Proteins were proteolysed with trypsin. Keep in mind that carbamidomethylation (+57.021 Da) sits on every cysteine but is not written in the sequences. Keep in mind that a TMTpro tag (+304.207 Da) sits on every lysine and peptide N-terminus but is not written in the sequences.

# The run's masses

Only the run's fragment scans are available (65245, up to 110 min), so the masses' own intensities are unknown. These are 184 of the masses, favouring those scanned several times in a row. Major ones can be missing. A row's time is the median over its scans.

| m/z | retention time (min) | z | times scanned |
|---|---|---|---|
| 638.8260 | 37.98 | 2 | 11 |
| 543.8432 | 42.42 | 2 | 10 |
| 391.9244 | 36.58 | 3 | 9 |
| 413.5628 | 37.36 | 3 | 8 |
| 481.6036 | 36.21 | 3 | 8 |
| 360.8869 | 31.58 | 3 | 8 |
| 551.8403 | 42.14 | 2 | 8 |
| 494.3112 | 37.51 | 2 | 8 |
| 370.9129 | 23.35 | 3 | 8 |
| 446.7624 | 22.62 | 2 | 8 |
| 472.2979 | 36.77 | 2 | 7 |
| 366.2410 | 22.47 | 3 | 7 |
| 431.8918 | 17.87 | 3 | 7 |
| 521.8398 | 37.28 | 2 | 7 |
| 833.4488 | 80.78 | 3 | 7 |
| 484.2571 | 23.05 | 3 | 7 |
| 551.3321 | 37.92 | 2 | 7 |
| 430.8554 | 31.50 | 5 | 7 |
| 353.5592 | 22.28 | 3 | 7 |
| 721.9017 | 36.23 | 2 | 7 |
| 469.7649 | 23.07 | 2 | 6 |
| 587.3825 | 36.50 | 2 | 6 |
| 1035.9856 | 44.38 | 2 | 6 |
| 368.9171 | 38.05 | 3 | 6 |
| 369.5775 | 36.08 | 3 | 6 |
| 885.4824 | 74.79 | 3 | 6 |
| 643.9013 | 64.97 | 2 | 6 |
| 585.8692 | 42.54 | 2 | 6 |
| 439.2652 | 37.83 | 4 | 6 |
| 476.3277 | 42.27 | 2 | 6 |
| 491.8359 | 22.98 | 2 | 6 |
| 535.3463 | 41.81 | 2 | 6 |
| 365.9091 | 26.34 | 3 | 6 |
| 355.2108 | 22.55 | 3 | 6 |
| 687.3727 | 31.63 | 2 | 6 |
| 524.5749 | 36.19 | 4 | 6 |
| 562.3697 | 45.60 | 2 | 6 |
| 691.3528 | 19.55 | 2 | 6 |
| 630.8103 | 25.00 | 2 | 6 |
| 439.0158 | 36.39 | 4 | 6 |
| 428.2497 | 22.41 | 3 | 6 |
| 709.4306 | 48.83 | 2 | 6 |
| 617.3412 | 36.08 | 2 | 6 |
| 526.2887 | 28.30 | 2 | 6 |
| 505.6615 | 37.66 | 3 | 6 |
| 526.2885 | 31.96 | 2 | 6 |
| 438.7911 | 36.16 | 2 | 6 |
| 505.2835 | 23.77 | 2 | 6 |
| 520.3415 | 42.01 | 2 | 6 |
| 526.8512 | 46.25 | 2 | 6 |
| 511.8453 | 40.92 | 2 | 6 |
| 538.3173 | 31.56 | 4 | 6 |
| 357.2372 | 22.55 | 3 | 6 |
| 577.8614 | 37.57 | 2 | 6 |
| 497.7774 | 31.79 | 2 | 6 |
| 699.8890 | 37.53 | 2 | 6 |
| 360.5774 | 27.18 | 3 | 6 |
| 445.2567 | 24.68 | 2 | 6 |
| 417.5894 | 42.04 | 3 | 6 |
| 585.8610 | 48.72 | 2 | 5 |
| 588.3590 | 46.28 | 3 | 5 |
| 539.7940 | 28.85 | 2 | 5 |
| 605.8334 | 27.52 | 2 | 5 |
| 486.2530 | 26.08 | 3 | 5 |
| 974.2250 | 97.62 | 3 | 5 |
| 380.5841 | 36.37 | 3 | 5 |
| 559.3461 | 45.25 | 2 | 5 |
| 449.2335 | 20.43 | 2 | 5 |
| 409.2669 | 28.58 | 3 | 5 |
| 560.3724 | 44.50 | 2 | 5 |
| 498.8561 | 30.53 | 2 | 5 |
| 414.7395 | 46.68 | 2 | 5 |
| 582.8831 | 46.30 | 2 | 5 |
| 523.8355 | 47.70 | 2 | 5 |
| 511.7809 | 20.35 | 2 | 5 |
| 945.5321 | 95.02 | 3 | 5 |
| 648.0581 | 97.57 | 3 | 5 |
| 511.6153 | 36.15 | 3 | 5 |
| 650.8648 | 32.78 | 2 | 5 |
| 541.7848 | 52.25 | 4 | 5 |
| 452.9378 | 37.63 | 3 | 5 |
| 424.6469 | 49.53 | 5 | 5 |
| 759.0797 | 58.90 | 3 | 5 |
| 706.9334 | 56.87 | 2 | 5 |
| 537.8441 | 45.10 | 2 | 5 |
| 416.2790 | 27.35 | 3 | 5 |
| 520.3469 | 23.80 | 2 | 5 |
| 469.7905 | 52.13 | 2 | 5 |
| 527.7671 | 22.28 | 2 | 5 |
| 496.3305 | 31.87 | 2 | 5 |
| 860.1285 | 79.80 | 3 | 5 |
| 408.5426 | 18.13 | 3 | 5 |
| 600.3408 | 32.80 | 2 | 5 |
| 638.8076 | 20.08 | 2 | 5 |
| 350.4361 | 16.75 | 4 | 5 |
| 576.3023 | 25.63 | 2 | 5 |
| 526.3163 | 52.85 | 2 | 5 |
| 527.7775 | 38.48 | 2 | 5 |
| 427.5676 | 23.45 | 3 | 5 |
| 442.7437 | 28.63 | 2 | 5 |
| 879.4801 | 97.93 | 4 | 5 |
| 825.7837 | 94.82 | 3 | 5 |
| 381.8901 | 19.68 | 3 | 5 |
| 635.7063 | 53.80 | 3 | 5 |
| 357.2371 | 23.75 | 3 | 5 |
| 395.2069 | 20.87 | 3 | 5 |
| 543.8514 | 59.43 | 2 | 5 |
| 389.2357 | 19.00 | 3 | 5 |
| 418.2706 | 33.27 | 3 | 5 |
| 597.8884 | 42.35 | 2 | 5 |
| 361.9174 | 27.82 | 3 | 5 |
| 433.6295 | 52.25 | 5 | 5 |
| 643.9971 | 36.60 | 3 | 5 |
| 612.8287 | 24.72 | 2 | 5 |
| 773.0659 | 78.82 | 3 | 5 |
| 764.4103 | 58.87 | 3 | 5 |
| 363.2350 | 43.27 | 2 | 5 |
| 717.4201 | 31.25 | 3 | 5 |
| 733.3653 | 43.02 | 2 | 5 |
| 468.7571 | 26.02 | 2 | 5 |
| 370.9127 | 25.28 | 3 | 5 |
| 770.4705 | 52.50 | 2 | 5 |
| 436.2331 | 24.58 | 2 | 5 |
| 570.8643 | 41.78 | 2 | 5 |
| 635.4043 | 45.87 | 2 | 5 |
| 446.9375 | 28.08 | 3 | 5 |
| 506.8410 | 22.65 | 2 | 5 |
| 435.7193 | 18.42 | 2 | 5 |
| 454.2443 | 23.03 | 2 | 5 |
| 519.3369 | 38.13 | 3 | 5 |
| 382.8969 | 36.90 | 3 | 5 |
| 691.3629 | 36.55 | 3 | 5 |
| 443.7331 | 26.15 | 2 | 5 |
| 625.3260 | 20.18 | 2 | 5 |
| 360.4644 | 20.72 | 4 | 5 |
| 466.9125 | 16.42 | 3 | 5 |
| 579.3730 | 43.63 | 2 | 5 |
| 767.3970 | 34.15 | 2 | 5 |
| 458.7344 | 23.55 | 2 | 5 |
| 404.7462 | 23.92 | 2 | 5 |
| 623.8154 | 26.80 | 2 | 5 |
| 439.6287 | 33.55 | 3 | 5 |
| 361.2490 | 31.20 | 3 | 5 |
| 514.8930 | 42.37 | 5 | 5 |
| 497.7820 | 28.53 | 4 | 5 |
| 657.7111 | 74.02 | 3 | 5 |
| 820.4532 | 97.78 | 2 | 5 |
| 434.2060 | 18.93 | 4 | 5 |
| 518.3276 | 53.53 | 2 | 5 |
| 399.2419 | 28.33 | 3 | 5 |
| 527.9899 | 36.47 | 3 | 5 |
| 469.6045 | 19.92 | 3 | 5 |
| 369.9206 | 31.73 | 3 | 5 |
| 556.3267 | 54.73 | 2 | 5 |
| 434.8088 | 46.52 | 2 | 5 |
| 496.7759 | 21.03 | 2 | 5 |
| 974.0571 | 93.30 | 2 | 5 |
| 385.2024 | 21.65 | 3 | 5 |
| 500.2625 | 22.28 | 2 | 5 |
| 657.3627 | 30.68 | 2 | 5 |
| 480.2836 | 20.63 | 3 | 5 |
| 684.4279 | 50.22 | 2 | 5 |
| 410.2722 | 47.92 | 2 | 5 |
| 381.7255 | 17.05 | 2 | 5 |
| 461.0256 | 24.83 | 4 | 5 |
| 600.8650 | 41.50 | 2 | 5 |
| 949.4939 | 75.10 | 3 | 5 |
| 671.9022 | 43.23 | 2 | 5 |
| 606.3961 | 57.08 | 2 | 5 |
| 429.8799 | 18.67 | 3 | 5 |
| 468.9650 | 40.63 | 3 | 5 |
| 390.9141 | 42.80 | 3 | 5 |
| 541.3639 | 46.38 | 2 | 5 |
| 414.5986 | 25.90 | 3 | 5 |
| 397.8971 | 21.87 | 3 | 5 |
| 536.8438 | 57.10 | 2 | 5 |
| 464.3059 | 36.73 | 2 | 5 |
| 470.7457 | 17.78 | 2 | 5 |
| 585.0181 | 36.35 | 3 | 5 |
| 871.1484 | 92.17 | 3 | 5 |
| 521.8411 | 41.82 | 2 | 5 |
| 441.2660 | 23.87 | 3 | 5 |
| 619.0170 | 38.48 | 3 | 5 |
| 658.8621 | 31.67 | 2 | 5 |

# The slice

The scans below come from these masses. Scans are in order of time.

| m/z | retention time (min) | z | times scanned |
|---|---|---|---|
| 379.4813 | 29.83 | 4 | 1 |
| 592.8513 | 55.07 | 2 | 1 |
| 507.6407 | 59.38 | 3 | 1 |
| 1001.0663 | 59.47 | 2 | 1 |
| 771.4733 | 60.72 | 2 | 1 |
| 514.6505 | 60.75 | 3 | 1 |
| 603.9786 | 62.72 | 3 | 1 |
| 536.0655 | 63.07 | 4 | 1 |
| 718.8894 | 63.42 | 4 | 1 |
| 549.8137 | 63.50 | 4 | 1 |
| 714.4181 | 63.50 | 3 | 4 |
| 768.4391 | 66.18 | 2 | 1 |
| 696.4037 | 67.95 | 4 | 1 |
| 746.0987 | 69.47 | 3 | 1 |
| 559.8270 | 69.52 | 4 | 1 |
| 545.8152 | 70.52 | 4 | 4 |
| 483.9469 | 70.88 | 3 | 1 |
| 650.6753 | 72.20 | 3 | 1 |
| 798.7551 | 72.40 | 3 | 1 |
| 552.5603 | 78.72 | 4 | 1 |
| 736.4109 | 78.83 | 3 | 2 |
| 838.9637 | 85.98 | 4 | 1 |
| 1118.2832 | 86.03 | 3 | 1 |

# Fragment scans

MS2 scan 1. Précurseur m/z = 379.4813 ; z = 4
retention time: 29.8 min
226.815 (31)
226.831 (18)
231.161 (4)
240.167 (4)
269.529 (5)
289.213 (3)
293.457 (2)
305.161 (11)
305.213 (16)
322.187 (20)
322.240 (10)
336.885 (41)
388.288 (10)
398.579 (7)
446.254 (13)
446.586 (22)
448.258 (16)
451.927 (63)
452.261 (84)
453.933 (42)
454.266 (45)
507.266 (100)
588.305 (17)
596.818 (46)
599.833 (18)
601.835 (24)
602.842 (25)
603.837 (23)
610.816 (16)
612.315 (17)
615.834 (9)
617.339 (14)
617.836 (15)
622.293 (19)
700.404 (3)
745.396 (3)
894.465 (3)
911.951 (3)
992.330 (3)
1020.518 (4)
Candidate peptides:
#1 RKDGQFR: tentative
Explained peaks: y2 +FR = 322.187; y4 +GQ = 507.266; y5 +D = 622.293; b1^2 +R = 231.161; b3^3 +KD = 336.885; b5^3 +GQ = 398.579; y2-17 = 305.161; whole tag = 305.213

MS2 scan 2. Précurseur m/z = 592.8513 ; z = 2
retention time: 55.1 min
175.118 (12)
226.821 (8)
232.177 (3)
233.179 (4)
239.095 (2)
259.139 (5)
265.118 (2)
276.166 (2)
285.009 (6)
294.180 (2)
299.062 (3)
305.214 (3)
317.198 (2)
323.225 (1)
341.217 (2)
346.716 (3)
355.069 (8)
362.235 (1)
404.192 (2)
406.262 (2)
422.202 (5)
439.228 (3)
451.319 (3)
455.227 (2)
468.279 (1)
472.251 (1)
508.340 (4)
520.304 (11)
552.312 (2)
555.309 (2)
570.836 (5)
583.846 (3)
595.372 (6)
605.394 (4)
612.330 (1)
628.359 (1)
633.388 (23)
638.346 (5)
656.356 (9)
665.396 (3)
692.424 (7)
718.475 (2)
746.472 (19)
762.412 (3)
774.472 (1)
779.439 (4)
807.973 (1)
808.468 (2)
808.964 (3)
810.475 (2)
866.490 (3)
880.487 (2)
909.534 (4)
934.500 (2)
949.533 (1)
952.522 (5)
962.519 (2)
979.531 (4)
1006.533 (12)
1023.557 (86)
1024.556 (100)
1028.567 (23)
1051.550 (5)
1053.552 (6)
Candidate peptides:
#1 TNLLYTR: firm
Explained peaks: y1 +R = 175.118; y2 +T = 276.166; y3 +Y = 439.228; y4 +L = 552.312; y5 +L = 665.396; y6 +N = 779.439; b1 +T = 406.262; b2 +N = 520.304; b3 +L = 633.388; b4 +L = 746.472; b5 +Y = 909.534; y2-17 = 259.139; y3-17 = 422.202; y6-17 = 762.412; a3 = 605.394; a4 = 718.475; precursor-18^2 = 583.846; int(NLL) = 341.217; whole tag = 305.214

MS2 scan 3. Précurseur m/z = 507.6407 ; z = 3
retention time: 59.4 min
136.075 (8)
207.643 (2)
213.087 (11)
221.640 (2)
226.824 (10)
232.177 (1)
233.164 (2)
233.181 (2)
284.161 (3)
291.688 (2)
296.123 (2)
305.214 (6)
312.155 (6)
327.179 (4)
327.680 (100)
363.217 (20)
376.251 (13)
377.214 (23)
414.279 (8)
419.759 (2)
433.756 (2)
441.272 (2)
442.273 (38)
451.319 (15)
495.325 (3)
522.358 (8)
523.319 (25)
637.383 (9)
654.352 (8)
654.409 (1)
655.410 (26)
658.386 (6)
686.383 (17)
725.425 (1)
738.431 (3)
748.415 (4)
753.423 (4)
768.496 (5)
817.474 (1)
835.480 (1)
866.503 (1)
Candidate peptides:
#1 HPDVIFGK: good
Explained peaks: y1 +K = 451.319; y3 +FG = 655.410; y4 +I = 768.496; b1 +H = 442.273; b1^2 = 221.640; b3 +PD = 654.352; b3^2 = 327.680; b4 +V = 753.423; b4^2 = 377.214; b5 +I = 866.503; b5^2 = 433.756; a1 = 414.279; a4 = 725.425; int(PD) = 213.087; int(PDV) = 312.155; whole tag = 305.214
Probably mixed in: AFYPTDAK (3+, m/z 507.63): y2 = 522.358; b2 = 523.319; y3 = 637.383; b3 = 686.383; y4 = 738.431; y5 = 835.480

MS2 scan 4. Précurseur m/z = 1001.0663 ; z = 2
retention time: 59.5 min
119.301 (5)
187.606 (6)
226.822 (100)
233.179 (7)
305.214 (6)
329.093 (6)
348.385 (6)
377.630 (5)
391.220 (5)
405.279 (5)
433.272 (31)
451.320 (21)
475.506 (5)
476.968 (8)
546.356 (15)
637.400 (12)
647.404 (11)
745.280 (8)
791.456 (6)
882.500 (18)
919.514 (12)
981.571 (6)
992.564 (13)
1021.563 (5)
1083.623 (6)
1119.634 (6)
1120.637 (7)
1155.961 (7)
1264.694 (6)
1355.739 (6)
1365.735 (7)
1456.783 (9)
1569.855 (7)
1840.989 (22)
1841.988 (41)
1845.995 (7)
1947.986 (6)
Candidate peptides:
#1 QITGSQTVSGTWK: firm
Explained peaks: y1 +K = 451.320; y2 +W = 637.400; y5 +SGT = 882.500; y6 +V = 981.571; b1 +Q = 433.272; b2 +I = 546.356; b3 +T = 647.404; b5 +GS = 791.456; b6 +Q = 919.514; b8 +TV = 1119.634; a1 = 405.279; whole tag = 305.214; b8 iso1 = 1120.637

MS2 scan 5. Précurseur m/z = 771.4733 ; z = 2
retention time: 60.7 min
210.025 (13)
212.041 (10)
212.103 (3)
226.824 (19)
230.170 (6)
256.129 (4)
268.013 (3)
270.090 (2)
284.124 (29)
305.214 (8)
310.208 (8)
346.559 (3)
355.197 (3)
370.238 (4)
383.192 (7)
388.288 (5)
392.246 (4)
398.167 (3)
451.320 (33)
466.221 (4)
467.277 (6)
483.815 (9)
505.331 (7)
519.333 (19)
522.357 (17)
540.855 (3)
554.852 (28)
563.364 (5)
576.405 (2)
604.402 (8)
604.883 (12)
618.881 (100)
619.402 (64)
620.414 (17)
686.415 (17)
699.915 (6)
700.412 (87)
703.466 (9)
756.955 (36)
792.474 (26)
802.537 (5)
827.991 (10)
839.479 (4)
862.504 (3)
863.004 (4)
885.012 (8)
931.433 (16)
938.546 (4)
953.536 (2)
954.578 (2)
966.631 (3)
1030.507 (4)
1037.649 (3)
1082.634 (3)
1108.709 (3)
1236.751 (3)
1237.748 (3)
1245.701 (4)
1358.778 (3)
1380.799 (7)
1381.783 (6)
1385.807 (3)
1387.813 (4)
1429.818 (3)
Candidate peptides:
#1 SLVVVSSDK: good
Explained peaks: y1 +K = 451.320; y5 = 839.479; y6 +V = 938.546; b1 +S = 392.246; b2 +L = 505.331; b3 +V = 604.402; b4 +V = 703.466; b5 +V = 802.537; a3 = 576.405; whole tag = 305.214

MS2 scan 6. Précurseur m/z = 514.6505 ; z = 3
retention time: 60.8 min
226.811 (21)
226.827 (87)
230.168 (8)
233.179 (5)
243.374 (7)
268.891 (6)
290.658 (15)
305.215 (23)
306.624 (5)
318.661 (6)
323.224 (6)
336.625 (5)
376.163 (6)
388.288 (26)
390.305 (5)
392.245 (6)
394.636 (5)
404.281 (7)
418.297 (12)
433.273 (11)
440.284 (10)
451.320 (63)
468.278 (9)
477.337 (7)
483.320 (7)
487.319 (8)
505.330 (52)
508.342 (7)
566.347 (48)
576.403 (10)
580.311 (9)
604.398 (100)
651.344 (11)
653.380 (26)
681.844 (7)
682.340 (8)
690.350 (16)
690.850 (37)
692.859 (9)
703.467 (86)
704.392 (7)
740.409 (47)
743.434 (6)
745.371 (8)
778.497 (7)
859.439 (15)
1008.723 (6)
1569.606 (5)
The same neutral mass as scan 5, at another charge and at about the same time. The peaks in common include that scan's b1, b2, b3, b4 and y1.
Candidate peptides:
#1 SLVVVSSDK: firm
Explained peaks: y1 +K = 451.320; y2 +D = 566.347; y3 +S = 653.380; y4 +S = 740.409; b1 +S = 392.245; b2 +L = 505.330; b3 +V = 604.398; b4 +V = 703.467; b2-18 = 487.319; a2 = 477.337; a3 = 576.403; whole tag = 305.215

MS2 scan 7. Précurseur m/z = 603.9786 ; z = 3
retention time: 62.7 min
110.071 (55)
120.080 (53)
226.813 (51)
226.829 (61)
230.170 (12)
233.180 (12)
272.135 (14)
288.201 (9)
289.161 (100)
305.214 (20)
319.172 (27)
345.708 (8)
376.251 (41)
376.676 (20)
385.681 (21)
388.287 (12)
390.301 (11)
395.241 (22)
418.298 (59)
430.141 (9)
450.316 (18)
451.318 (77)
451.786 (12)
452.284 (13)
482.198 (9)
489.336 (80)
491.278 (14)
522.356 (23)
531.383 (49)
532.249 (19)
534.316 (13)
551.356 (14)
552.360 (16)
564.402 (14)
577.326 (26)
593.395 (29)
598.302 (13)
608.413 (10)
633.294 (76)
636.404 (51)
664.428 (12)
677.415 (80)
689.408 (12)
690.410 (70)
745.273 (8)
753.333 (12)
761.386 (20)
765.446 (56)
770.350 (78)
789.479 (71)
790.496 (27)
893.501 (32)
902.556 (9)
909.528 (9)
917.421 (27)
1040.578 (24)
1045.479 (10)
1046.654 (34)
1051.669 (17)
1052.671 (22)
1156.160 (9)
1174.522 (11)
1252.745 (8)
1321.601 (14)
Candidate peptides:
#1 ALFEQFHTQDNR: firm
Explained peaks: y2 +NR = 289.161; y4 +QD = 532.249; y5 +T = 633.294; y6 +H = 770.350; y6^2 = 385.681; y7 +F = 917.421; y8 +Q = 1045.479; y9 +E = 1174.522; y10 +F = 1321.601; b1 +A = 376.251; b2 +L = 489.336; b3 +F = 636.404; b4 +E = 765.446; b5 +Q = 893.501; b6 +F = 1040.578; b10^2 = 761.386; y2-17 = 272.135; y6-17 = 753.333; y6-18^2 = 376.676; a3 = 608.413; precursor-17^3 = 598.302; int(HTQD) = 482.198; immonium H = 110.071; immonium F = 120.080; whole tag = 305.214
Probably mixed in: SAGGIVLTGSAAAK (3+, m/z 604.37): y1 = 451.318; y2 = 522.356; b4 = 577.326; y3 = 593.395; y4 = 664.428; b5 = 690.410; b6 = 789.479; b7 = 902.556; y7 = 909.528

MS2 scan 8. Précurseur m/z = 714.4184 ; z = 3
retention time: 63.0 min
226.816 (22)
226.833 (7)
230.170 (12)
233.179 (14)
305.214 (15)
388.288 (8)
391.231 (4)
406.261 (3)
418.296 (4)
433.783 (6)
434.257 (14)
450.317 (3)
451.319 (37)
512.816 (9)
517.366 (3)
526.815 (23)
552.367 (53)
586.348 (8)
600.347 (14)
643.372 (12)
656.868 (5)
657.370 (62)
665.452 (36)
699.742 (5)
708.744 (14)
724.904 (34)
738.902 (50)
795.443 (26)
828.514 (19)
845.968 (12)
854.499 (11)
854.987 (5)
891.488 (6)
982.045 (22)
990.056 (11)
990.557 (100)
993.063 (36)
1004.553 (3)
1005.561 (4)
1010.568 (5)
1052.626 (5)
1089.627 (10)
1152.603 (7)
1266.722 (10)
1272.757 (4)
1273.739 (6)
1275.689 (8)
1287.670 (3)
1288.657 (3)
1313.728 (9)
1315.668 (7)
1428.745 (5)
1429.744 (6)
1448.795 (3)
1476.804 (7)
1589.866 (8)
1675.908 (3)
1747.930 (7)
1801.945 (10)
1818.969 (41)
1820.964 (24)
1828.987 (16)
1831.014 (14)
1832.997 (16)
Candidate peptides:
#1 EKGEFNYLTK: firm
Explained peaks: y1 +K = 451.319; y2 +T = 552.367; y3 +L = 665.452; y4 +Y = 828.514; y6 +FN = 1089.627; y8 +GE = 1275.689; y9^2 +K = 854.499; b1 +E = 434.257; b2^2 +K = 433.783; b4 +GE = 1052.626; b4^2 = 526.815; b5^2 +F = 600.347; b6 +N = 1313.728; b6^2 = 657.370; b7 +Y = 1476.804; b7^2 = 738.902; b8 +L = 1589.866; b8^2 = 795.443; b9^2 +T = 845.968; a1 = 406.261; a7 = 1448.795; precursor-17^3 = 708.744; whole tag = 305.214

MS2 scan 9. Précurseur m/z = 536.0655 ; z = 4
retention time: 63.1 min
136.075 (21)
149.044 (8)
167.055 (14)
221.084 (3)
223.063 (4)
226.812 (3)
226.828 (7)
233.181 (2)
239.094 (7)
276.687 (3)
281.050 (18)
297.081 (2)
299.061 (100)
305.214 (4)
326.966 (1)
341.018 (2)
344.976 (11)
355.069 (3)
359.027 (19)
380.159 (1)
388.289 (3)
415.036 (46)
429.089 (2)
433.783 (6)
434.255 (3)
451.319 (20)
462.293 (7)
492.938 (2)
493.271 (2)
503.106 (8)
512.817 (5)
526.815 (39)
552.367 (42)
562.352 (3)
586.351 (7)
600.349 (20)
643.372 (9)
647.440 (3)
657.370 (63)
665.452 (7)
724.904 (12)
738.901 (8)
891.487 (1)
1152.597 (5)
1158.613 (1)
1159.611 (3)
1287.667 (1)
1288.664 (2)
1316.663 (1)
The same neutral mass as scan 8, in a different charge state and at about the same time. Shared peaks include that scan's b2^2, b4^2, b5^2, b6^2, b7^2, y1, y2 and y3.
Candidate peptides:
#1 EKGEFNYLTK: firm
Explained peaks: y1 +K = 451.319; y2 +T = 552.367; y2^2 = 276.687; y3 +L = 665.452; b1 +E = 434.255; b2^2 +K = 433.783; b3^2 +G = 462.293; b4^2 +E = 526.815; b5^2 +F = 600.349; b6^2 +N = 657.370; b7^2 +Y = 738.901; y3-18 = 647.440; immonium Y = 136.075; whole tag = 305.214

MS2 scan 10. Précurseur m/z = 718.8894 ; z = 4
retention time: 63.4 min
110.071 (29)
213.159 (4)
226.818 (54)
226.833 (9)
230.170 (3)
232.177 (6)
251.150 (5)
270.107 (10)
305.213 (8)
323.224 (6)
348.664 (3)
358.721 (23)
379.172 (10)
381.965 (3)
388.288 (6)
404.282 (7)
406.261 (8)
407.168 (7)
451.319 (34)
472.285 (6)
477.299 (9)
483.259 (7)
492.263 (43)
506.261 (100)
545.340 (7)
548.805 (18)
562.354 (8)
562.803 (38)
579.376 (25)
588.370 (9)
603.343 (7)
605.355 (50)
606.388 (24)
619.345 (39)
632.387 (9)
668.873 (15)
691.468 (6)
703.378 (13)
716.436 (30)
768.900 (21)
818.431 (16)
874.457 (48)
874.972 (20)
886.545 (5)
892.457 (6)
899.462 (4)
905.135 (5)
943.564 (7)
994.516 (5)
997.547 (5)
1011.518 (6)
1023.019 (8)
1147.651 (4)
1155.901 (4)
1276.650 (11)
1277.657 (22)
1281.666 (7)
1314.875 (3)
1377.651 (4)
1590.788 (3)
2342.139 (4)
Candidate peptides:
#1 TAQPGDHILVMSNGGFGGIHQK: firm
Explained peaks: y1 +K = 451.319; y2 +Q = 579.376; y3 +H = 716.436; y3^2 = 358.721; y5 +GI = 886.545; y6 +G = 943.564; y6^2 = 472.285; y8 +GF = 1147.651; y11^2 +SNG = 703.378; y12^2 +M = 768.900; y13^2 +V = 818.431; y14^2 +L = 874.972; b1 +T = 406.261; b2 +A = 477.299; b3 +Q = 605.355; b6 +PGD = 874.457; b7 +H = 1011.518; b7^2 = 506.261; b8^2 +I = 562.803; b9^2 +L = 619.345; b10^2 +V = 668.873; y2-17 = 562.354; int(LV) = 213.159; int(HI) = 251.150; int(PGD) = 270.107; int(PGDH) = 407.168; immonium H = 110.071; whole tag = 305.213

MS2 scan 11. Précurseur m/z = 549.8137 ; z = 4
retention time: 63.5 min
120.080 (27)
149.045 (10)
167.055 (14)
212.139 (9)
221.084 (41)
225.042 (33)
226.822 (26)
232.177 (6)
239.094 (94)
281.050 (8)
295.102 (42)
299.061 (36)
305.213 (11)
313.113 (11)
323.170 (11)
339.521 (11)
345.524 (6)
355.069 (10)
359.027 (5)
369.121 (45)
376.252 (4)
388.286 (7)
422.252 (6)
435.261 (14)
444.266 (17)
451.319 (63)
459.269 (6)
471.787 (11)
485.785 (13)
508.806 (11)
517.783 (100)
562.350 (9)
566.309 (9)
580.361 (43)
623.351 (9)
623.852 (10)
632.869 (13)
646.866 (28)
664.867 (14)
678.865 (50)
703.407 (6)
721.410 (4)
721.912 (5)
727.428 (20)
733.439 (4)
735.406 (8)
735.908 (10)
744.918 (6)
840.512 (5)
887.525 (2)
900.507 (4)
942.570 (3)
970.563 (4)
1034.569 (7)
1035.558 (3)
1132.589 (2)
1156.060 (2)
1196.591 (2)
Candidate peptides:
#1 RVPETM[+15.9949]PPQLFEK: firm
Explained peaks: y1 +K = 451.319; y2 +E = 580.361; y3 +F = 727.428; y4 +L = 840.512; b5 = 887.525; b5^2 = 444.266; b6^2 +M[+15.9949] = 517.783; b7^2 +P = 566.309; b9^2 +PQ = 678.865; b10^2 +L = 735.406; y2-18 = 562.350; b5-18^2 = 435.261; b6-64 = 970.563; int(PPQ) = 323.170; immonium F = 120.080; whole tag = 305.213; b10^2 iso1 = 735.908

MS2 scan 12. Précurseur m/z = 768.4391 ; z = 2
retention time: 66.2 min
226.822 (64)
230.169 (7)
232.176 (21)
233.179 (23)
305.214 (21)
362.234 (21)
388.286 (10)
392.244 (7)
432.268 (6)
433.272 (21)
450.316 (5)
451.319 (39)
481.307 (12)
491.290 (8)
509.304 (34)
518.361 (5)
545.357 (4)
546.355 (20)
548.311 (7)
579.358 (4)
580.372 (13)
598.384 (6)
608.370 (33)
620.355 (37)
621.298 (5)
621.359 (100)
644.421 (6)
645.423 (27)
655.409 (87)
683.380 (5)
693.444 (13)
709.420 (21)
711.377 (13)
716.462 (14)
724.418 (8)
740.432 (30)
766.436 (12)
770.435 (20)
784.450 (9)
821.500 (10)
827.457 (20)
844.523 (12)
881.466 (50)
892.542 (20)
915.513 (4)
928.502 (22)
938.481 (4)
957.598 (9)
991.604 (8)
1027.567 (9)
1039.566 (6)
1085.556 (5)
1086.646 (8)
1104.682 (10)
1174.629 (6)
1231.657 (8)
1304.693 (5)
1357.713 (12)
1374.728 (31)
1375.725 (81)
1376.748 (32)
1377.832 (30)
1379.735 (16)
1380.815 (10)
Candidate peptides:
#1 GFVTGN[+0.9840]GFK: firm
Explained peaks: y1 +K = 451.319; y2 +F = 598.384; y3 +G = 655.409; y4 +N[+0.9840] = 770.435; y5 +G = 827.457; y6 +T = 928.502; y7 +V = 1027.567; y8 +F = 1174.629; b1 +G = 362.234; b2 +F = 509.304; b3 +V = 608.370; b4 +T = 709.420; b5 +G = 766.436; b6 +N[+0.9840] = 881.466; b7 +G = 938.481; b8 +F = 1085.556; b2-18 = 491.290; a2 = 481.307; a3 = 580.372; whole tag = 305.214

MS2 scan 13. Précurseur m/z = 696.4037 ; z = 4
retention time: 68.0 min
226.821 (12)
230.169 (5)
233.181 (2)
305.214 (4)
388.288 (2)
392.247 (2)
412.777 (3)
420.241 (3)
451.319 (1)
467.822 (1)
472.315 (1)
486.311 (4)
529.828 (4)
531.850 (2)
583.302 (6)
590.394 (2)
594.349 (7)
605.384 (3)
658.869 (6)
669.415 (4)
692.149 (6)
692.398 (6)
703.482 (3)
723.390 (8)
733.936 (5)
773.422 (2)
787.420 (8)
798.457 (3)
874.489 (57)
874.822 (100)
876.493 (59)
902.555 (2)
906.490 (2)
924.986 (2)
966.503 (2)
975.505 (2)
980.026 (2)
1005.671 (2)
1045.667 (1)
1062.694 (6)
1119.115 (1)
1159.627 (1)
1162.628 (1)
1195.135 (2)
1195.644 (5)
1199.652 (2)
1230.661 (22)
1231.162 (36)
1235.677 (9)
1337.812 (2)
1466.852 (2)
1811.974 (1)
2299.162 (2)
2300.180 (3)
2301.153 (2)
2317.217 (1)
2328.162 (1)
Candidate peptides:
#1 SKFSEEEQFGATIIKR: firm
Explained peaks: y5^2 = 467.822; y6 +A = 1005.671; y7 +G = 1062.694; y7^2 = 531.850; y8^2 +F = 605.384; y9 +Q = 1337.812; y9^2 = 669.415; y10 +E = 1466.852; y10^2 = 733.936; y11^2 +E = 798.457; y13 +SE = 1811.974; y13^2 = 906.490; y14^2 +F = 980.026; b1 +S = 392.247; b2^2 +K = 412.777; b3^2 +F = 486.311; b4^2 +S = 529.828; b5^2 +E = 594.349; b6^2 +E = 658.869; b7^2 +E = 723.390; b8^2 +Q = 787.420; b11^2 +FGA = 924.986; b12^2 +T = 975.505; y2-17 = 590.394; y3-17 = 703.482; y7-17 = 1045.667; b12-18^2 = 966.503; precursor-17^4 = 692.149; whole tag = 305.214; precursor-17^4 iso1 = 692.398

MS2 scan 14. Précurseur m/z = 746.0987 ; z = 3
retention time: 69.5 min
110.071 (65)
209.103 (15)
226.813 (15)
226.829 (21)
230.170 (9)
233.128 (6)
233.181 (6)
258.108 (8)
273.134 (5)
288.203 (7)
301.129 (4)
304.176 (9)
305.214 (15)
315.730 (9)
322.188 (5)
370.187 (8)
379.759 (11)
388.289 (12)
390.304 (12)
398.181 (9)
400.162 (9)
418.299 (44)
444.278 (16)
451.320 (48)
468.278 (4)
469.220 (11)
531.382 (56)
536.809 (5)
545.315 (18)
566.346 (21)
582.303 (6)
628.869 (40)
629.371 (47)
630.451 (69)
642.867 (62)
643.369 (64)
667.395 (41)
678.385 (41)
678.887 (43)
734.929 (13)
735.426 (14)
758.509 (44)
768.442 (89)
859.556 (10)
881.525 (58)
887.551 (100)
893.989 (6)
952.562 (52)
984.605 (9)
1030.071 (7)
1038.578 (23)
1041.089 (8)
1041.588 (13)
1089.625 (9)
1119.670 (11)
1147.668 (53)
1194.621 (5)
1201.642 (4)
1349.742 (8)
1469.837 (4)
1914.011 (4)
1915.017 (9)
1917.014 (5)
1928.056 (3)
Candidate peptides:
#1 LLVQEPYHAITTDK: firm
Explained peaks: y1 +K = 451.320; y2 +D = 566.346; y3 +T = 667.395; y4 +T = 768.442; y5 +I = 881.525; y6 +A = 952.562; y7 +H = 1089.625; y7^2 = 545.315; y9 +PY = 1349.742; b1 +L = 418.299; b2 +L = 531.382; b3 +V = 630.451; b4 +Q = 758.509; b5 +E = 887.551; b6 +P = 984.605; b7 +Y = 1147.668; b8^2 +H = 642.867; b9^2 +A = 678.385; b10^2 +I = 734.929; a1 = 390.304; a5 = 859.556; a7 = 1119.670; int(HA) = 209.103; int(QE) = 258.108; int(YH-28) = 273.134; int(YH) = 301.129; int(HAI) = 322.188; int(PYH) = 398.181; int(PYHA) = 469.220; int(PYHAI) = 582.303; immonium H = 110.071; whole tag = 305.214; b8^2 iso1 = 643.369; b9^2 iso1 = 678.887; b10^2 iso1 = 735.426

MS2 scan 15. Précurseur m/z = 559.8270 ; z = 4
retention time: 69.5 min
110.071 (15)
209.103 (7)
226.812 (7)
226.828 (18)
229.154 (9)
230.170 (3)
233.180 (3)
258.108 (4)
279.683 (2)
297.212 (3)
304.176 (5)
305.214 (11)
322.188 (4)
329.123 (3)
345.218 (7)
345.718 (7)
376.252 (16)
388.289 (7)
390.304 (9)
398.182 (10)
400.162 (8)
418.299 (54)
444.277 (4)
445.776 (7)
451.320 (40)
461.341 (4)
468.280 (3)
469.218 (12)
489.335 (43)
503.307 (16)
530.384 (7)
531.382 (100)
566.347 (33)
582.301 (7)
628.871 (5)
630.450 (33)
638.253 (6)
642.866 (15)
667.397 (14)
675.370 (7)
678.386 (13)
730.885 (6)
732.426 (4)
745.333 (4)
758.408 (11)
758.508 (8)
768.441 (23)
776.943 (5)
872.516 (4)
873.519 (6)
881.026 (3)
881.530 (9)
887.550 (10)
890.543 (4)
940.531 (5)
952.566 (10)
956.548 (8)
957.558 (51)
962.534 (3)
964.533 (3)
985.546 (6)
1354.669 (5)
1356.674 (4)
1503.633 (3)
Same neutral mass as scan 14, in a different charge state and at about the same time. Shared peaks include that scan's b8^2, b9^2, y1, y2, y3, y4, y5 and y6.
Candidate peptides:
#1 LLVQEPYHAITTDK: firm
Explained peaks: y1 +K = 451.320; y2 +D = 566.347; y3 +T = 667.397; y4 +T = 768.441; y5 +I = 881.530; y6 +A = 952.566; y9^2 +PYH = 675.370; b1 +L = 418.299; b2 +L = 531.382; b3 +V = 630.450; b4 +Q = 758.508; b5 +E = 887.550; b8^2 +PYH = 642.866; b9^2 +A = 678.386; y10-18^2 = 730.885; b11-17^2 = 776.943; a1 = 390.304; int(HA) = 209.103; int(QE) = 258.108; int(HAI) = 322.188; int(PYH) = 398.182; int(PYHA) = 469.218; int(PYHAI) = 582.301; immonium H = 110.071; whole tag = 305.214

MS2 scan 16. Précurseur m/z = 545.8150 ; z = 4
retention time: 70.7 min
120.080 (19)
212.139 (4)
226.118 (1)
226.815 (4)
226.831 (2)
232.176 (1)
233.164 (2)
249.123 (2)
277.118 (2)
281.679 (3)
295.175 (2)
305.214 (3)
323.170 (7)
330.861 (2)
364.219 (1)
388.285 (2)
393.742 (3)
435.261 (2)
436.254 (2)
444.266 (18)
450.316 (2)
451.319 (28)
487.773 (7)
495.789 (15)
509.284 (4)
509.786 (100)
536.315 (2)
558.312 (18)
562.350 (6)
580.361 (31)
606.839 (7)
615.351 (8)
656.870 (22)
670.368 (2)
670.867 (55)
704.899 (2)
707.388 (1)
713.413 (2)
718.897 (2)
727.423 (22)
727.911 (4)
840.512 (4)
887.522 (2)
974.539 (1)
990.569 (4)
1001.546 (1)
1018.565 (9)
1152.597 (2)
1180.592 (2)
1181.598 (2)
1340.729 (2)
Relative to scan 11, this peptide measures about 15.99 Da lighter. Recurring here: scan 11's b5, b5^2, y1, y2, y3 and y4. Moved by the same mass, divided by the ion's charge: that scan's b6^2 to 509.786, b7^2 to 558.312, b9^2 to 670.867.
Candidate peptides:
#1 RVPETMPPQLFEK: firm
Explained peaks: y1 +K = 451.319; y2 +E = 580.361; y3 +F = 727.423; y3^2 = 364.219; y4 +L = 840.512; b4^2 = 393.742; b5 +T = 887.522; b5^2 = 444.266; b6 +M = 1018.565; b6^2 = 509.786; b7^2 +P = 558.312; b8^2 +P = 606.839; b9 +Q = 1340.729; b9^2 = 670.867; y2-18 = 562.350; y2-18^2 = 281.679; b5-18^2 = 435.261; b6-17 = 1001.546; b10-17^2 = 718.897; a6 = 990.569; int(PQ) = 226.118; int(FE-28) = 249.123; int(FE) = 277.118; int(PPQ) = 323.170; int(PPQL) = 436.254; immonium F = 120.080; whole tag = 305.214

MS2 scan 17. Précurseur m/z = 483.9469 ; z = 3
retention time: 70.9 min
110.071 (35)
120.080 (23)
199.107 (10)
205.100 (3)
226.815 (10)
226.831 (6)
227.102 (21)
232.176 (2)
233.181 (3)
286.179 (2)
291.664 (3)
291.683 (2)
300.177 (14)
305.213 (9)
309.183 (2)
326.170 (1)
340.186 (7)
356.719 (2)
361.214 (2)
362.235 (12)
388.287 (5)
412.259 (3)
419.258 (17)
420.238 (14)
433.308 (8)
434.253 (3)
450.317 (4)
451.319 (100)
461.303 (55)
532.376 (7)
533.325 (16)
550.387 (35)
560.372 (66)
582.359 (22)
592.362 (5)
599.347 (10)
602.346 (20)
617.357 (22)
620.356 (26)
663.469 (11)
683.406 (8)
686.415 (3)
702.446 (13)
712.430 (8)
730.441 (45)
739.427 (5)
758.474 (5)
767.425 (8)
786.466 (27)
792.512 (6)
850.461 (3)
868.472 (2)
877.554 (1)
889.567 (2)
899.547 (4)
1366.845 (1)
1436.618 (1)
Candidate peptides:
#1 DLSFTMK: firm
Explained peaks: y1 +K = 451.319; y2 +M = 582.359; y2^2 = 291.683; y3 +T = 683.406; b1 +D = 420.238; b2 +L = 533.325; b3 +S = 620.356; b4 +F = 767.425; b5 +T = 868.472; y1-18 = 433.308; b3-18 = 602.346; b5-18 = 850.461; a3 = 592.362; a4 = 739.427; immonium F = 120.080; whole tag = 305.213

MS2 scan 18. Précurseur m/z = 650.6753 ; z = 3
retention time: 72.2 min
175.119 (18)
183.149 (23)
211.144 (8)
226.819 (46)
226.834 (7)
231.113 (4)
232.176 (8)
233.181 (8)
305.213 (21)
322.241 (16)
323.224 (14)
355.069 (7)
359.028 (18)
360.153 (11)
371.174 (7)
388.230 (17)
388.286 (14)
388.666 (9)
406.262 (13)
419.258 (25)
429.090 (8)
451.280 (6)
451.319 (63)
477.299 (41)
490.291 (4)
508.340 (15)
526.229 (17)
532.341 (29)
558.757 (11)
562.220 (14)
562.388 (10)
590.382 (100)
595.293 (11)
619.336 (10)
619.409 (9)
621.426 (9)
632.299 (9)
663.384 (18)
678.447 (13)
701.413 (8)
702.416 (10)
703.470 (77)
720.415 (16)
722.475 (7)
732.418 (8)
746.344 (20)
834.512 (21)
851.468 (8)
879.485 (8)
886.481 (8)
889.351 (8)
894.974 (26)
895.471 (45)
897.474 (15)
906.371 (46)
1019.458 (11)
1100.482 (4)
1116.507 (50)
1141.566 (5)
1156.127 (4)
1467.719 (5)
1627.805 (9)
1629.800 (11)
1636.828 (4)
Candidate peptides:
#1 TALIMPICNEDVNR: firm
Explained peaks: y1 +R = 175.119; y3 +VN = 388.230; y5 +ED = 632.299; y6 +N = 746.344; y7 +C = 906.371; y8 +I = 1019.458; y9 +P = 1116.507; y9^2 = 558.757; b1 +T = 406.262; b2 +A = 477.299; b3 +L = 590.382; b4 +I = 703.470; b5 +M = 834.512; y7-17 = 889.351; a3 = 562.388; int(PI-28) = 183.149; int(PI) = 211.144; int(PIC) = 371.174; whole tag = 305.213

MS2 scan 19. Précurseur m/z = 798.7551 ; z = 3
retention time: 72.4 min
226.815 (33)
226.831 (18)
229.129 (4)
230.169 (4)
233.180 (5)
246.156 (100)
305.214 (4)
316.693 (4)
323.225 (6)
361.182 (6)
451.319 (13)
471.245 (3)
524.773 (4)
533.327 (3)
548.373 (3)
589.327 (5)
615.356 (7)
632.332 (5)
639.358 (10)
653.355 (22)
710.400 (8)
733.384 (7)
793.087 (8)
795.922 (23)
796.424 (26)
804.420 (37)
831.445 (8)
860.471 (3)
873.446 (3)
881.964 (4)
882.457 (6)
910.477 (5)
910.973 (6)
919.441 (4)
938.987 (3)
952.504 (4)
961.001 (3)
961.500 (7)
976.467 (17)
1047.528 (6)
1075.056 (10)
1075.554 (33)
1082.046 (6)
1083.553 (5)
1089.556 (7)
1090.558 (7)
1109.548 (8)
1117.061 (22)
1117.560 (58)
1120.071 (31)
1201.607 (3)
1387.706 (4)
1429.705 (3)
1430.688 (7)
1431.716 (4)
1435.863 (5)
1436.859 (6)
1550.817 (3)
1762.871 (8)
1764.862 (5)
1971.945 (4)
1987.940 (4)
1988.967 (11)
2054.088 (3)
Candidate peptides:
#1 NGRPFMGLQLGDATGTIDAR: firm
Explained peaks: y2 +AR = 246.156; y3 +D = 361.182; y6 +GTI = 632.332; y7 +T = 733.384; y8 +A = 804.420; y9 +D = 919.441; y10 +G = 976.467; y11 +L = 1089.556; y14 +GLQ = 1387.706; y17 +PFM = 1762.871; b3^2 +NGR = 316.693; b8^2 = 589.327; b9^2 +Q = 653.355; b12^2 +LGD = 795.922; b13^2 +A = 831.445; b14^2 +T = 881.964; b15^2 +G = 910.477; b16^2 +T = 961.001; b18^2 +ID = 1075.056; y2-17 = 229.129; b3-17 = 615.356; b7-17 = 1047.528; b14-17^2 = 873.446; precursor-17^3 = 793.087; whole tag = 305.214; b12^2 iso1 = 796.424; b15^2 iso1 = 910.973; b16^2 iso1 = 961.500; y11 iso1 = 1090.558

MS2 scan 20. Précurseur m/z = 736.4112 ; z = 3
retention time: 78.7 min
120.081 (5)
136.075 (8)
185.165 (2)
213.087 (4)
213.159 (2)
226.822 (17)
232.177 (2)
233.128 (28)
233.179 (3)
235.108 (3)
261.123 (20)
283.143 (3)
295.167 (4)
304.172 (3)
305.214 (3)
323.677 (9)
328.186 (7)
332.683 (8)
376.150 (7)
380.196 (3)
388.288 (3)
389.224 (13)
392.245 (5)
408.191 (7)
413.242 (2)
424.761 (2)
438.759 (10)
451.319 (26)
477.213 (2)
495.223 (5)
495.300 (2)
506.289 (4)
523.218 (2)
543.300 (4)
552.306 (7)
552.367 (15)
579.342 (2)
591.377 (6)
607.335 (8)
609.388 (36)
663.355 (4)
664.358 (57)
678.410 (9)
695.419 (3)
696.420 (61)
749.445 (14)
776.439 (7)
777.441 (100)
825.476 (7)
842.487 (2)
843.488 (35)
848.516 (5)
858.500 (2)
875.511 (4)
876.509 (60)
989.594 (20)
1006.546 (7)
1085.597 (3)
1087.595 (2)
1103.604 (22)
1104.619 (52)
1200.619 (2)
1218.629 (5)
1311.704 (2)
Candidate peptides:
#1 SNTGLVIDPYFSGTK: firm
Explained peaks: y1 +K = 451.319; y2 +T = 552.367; y3 +G = 609.388; y4 +S = 696.420; y5 +F = 843.488; y6 +Y = 1006.546; y7 +P = 1103.604; y7^2 = 552.306; y8 +D = 1218.629; b1 +S = 392.245; b2 +N = 506.289; b3 +T = 607.335; b4 +G = 664.358; b5 +L = 777.441; b6 +V = 876.509; b7 +I = 989.594; b8 +D = 1104.619; y3-18 = 591.377; y4-18 = 678.410; y5-18 = 825.476; y5-18^2 = 413.242; y7-18 = 1085.597; y7-18^2 = 543.300; y8-18 = 1200.619; b6-18 = 858.500; b8-17 = 1087.595; a3 = 579.342; a5 = 749.445; a6 = 848.516; int(LV-28) = 185.165; int(DP) = 213.087; int(LV) = 213.159; int(PY-28) = 233.128; int(FS) = 235.108; int(PY) = 261.123; int(VID) = 328.186; int(DPY) = 376.150; int(PYF) = 408.191; int(PYFS) = 495.223; int(DPYF) = 523.218; immonium F = 120.081; immonium Y = 136.075; whole tag = 305.214

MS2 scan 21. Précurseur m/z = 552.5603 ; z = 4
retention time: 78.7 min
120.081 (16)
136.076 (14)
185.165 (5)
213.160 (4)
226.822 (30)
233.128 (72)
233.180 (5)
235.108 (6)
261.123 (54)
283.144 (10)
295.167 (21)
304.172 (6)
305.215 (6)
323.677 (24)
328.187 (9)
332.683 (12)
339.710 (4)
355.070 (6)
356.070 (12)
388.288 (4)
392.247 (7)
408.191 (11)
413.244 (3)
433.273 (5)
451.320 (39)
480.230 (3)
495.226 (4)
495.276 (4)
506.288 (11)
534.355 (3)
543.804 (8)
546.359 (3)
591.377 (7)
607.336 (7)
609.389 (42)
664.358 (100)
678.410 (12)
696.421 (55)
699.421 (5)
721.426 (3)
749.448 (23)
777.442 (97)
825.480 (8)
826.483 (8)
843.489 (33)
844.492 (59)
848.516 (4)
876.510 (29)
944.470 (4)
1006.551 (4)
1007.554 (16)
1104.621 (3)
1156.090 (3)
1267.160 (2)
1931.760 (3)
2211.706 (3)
The same neutral mass as scan 20, in a different charge state and at about the same time. Shared peaks include that scan's b5, b6, b8, y1, y3, y4, y5 and y6.
Candidate peptides:
#1 SNTGLVIDPYFSGTK: firm
Explained peaks: y1 +K = 451.320; y3 +GT = 609.389; y4 +S = 696.421; y5 +F = 843.489; y6 +Y = 1006.551; b1 +S = 392.247; b2 +N = 506.288; b3 +T = 607.336; b4 +G = 664.358; b5 +L = 777.442; b6 +V = 876.510; b8 +ID = 1104.621; y2-18 = 534.355; y3-18 = 591.377; y4-18 = 678.410; y4-18^2 = 339.710; y5-18 = 825.480; y5-18^2 = 413.244; a5 = 749.448; a6 = 848.516; int(LV-28) = 185.165; int(LV) = 213.160; int(PY-28) = 233.128; int(FS) = 235.108; int(PY) = 261.123; int(VID) = 328.187; int(PYF) = 408.191; int(PYFS) = 495.226; immonium F = 120.081; immonium Y = 136.076; whole tag = 305.215; y5-18 iso1 = 826.483

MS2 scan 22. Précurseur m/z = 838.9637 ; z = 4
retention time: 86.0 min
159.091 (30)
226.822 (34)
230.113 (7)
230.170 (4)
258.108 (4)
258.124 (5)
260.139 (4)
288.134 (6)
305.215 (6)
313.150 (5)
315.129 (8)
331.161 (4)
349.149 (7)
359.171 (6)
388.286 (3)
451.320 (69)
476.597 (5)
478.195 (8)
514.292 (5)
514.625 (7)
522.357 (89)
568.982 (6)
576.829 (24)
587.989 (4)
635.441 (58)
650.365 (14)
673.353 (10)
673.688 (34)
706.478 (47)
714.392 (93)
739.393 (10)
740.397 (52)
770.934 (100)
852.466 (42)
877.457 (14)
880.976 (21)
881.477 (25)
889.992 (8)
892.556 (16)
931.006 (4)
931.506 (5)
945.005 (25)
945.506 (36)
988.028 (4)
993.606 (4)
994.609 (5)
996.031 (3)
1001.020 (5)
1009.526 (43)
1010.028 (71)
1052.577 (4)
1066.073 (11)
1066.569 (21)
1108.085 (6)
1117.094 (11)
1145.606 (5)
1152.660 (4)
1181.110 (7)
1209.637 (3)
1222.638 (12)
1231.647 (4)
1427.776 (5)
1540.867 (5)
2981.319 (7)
Candidate peptides:
#1 KGENDFQIYGQEITGATWALAK: firm
Explained peaks: y1 +K = 451.320; y2 +A = 522.357; y3 +L = 635.441; y4 +A = 706.478; y5 +W = 892.556; y6 +T = 993.606; b5 = 1152.660; b5^2 = 576.829; b6^2 +F = 650.365; b7 +Q = 1427.776; b7^2 = 714.392; b8 +I = 1540.867; b8^2 = 770.934; b9^2 +Y = 852.466; b10^2 +G = 880.976; b11^2 +Q = 945.005; b12^2 +E = 1009.526; b13^2 +I = 1066.073; b12-17^2 = 1001.020; b14-17^2 = 1108.085; b17-17^2 = 1222.638; int(TGA) = 230.113; int(QE) = 258.108; int(WA) = 258.124; int(TW-28) = 260.139; int(TW) = 288.134; int(GQE) = 315.129; int(TGAT) = 331.161; int(YGQ) = 349.149; int(ATW) = 359.171; int(YGQE) = 478.195; immonium W = 159.091; whole tag = 305.215; b10^2 iso1 = 881.477; b11^2 iso1 = 945.506; y6 iso1 = 994.609; b12^2 iso1 = 1010.028; b13^2 iso1 = 1066.569

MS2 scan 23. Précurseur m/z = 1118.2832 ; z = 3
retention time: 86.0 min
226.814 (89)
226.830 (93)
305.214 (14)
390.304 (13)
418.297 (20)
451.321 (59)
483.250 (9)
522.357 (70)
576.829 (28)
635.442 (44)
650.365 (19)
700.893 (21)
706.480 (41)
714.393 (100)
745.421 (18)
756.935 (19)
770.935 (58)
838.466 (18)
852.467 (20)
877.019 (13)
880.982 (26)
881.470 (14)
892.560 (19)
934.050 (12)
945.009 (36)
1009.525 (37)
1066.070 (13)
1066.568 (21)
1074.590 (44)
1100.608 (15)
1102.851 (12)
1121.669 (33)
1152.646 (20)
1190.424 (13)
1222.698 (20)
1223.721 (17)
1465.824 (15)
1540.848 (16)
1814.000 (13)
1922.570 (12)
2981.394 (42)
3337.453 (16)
Same neutral mass as scan 22, in a different charge state and at about the same time. The peaks in common include that scan's b11^2, b12^2, b13^2, y1, y2, y3, y4 and y5.
Candidate peptides:
#1 KGENDFQIYGQEITGATWALAK: firm
Explained peaks: y1 +K = 451.321; y2 +A = 522.357; y3 +L = 635.442; y4 +A = 706.480; y5 +W = 892.560; y8 +GAT = 1121.669; b5 = 1152.646; b5^2 = 576.829; b6^2 +F = 650.365; b7^2 +Q = 714.393; b8 +I = 1540.848; b8^2 = 770.935; b9^2 +Y = 852.467; b10^2 +G = 880.982; b11^2 +Q = 945.009; b12^2 +E = 1009.525; b13^2 +I = 1066.070; whole tag = 305.214; b13^2 iso1 = 1066.568

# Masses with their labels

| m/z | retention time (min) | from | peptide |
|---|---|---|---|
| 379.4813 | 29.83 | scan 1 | RKDGQFR (uncertain) |
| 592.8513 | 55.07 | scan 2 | TNLLYTR |
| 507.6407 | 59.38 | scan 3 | HPDVIFGK |
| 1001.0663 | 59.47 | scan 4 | QITGSQTVSGTWK |
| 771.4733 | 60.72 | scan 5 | SLVVVSSDK |
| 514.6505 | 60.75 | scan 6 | SLVVVSSDK |
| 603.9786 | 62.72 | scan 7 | ALFEQFHTQDNR |
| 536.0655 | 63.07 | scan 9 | EKGEFNYLTK |
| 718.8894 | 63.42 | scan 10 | TAQPGDHILVMSNGGFGGIHQK |
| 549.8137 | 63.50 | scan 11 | RVPETM[+15.9949]PPQLFEK |
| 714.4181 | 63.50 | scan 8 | EKGEFNYLTK |
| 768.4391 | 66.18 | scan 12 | GFVTGN[+0.9840]GFK |
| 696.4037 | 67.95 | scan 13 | SKFSEEEQFGATIIKR |
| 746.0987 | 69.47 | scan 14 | LLVQEPYHAITTDK |
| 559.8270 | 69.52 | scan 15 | LLVQEPYHAITTDK |
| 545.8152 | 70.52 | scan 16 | RVPETMPPQLFEK |
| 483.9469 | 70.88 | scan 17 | DLSFTMK |
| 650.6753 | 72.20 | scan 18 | TALIMPICNEDVNR |
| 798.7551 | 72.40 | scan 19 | NGRPFMGLQLGDATGTIDAR |
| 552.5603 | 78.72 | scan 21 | SNTGLVIDPYFSGTK |
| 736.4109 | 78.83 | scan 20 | SNTGLVIDPYFSGTK |
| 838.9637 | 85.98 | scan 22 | KGENDFQIYGQEITGATWALAK |
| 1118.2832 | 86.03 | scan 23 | KGENDFQIYGQEITGATWALAK |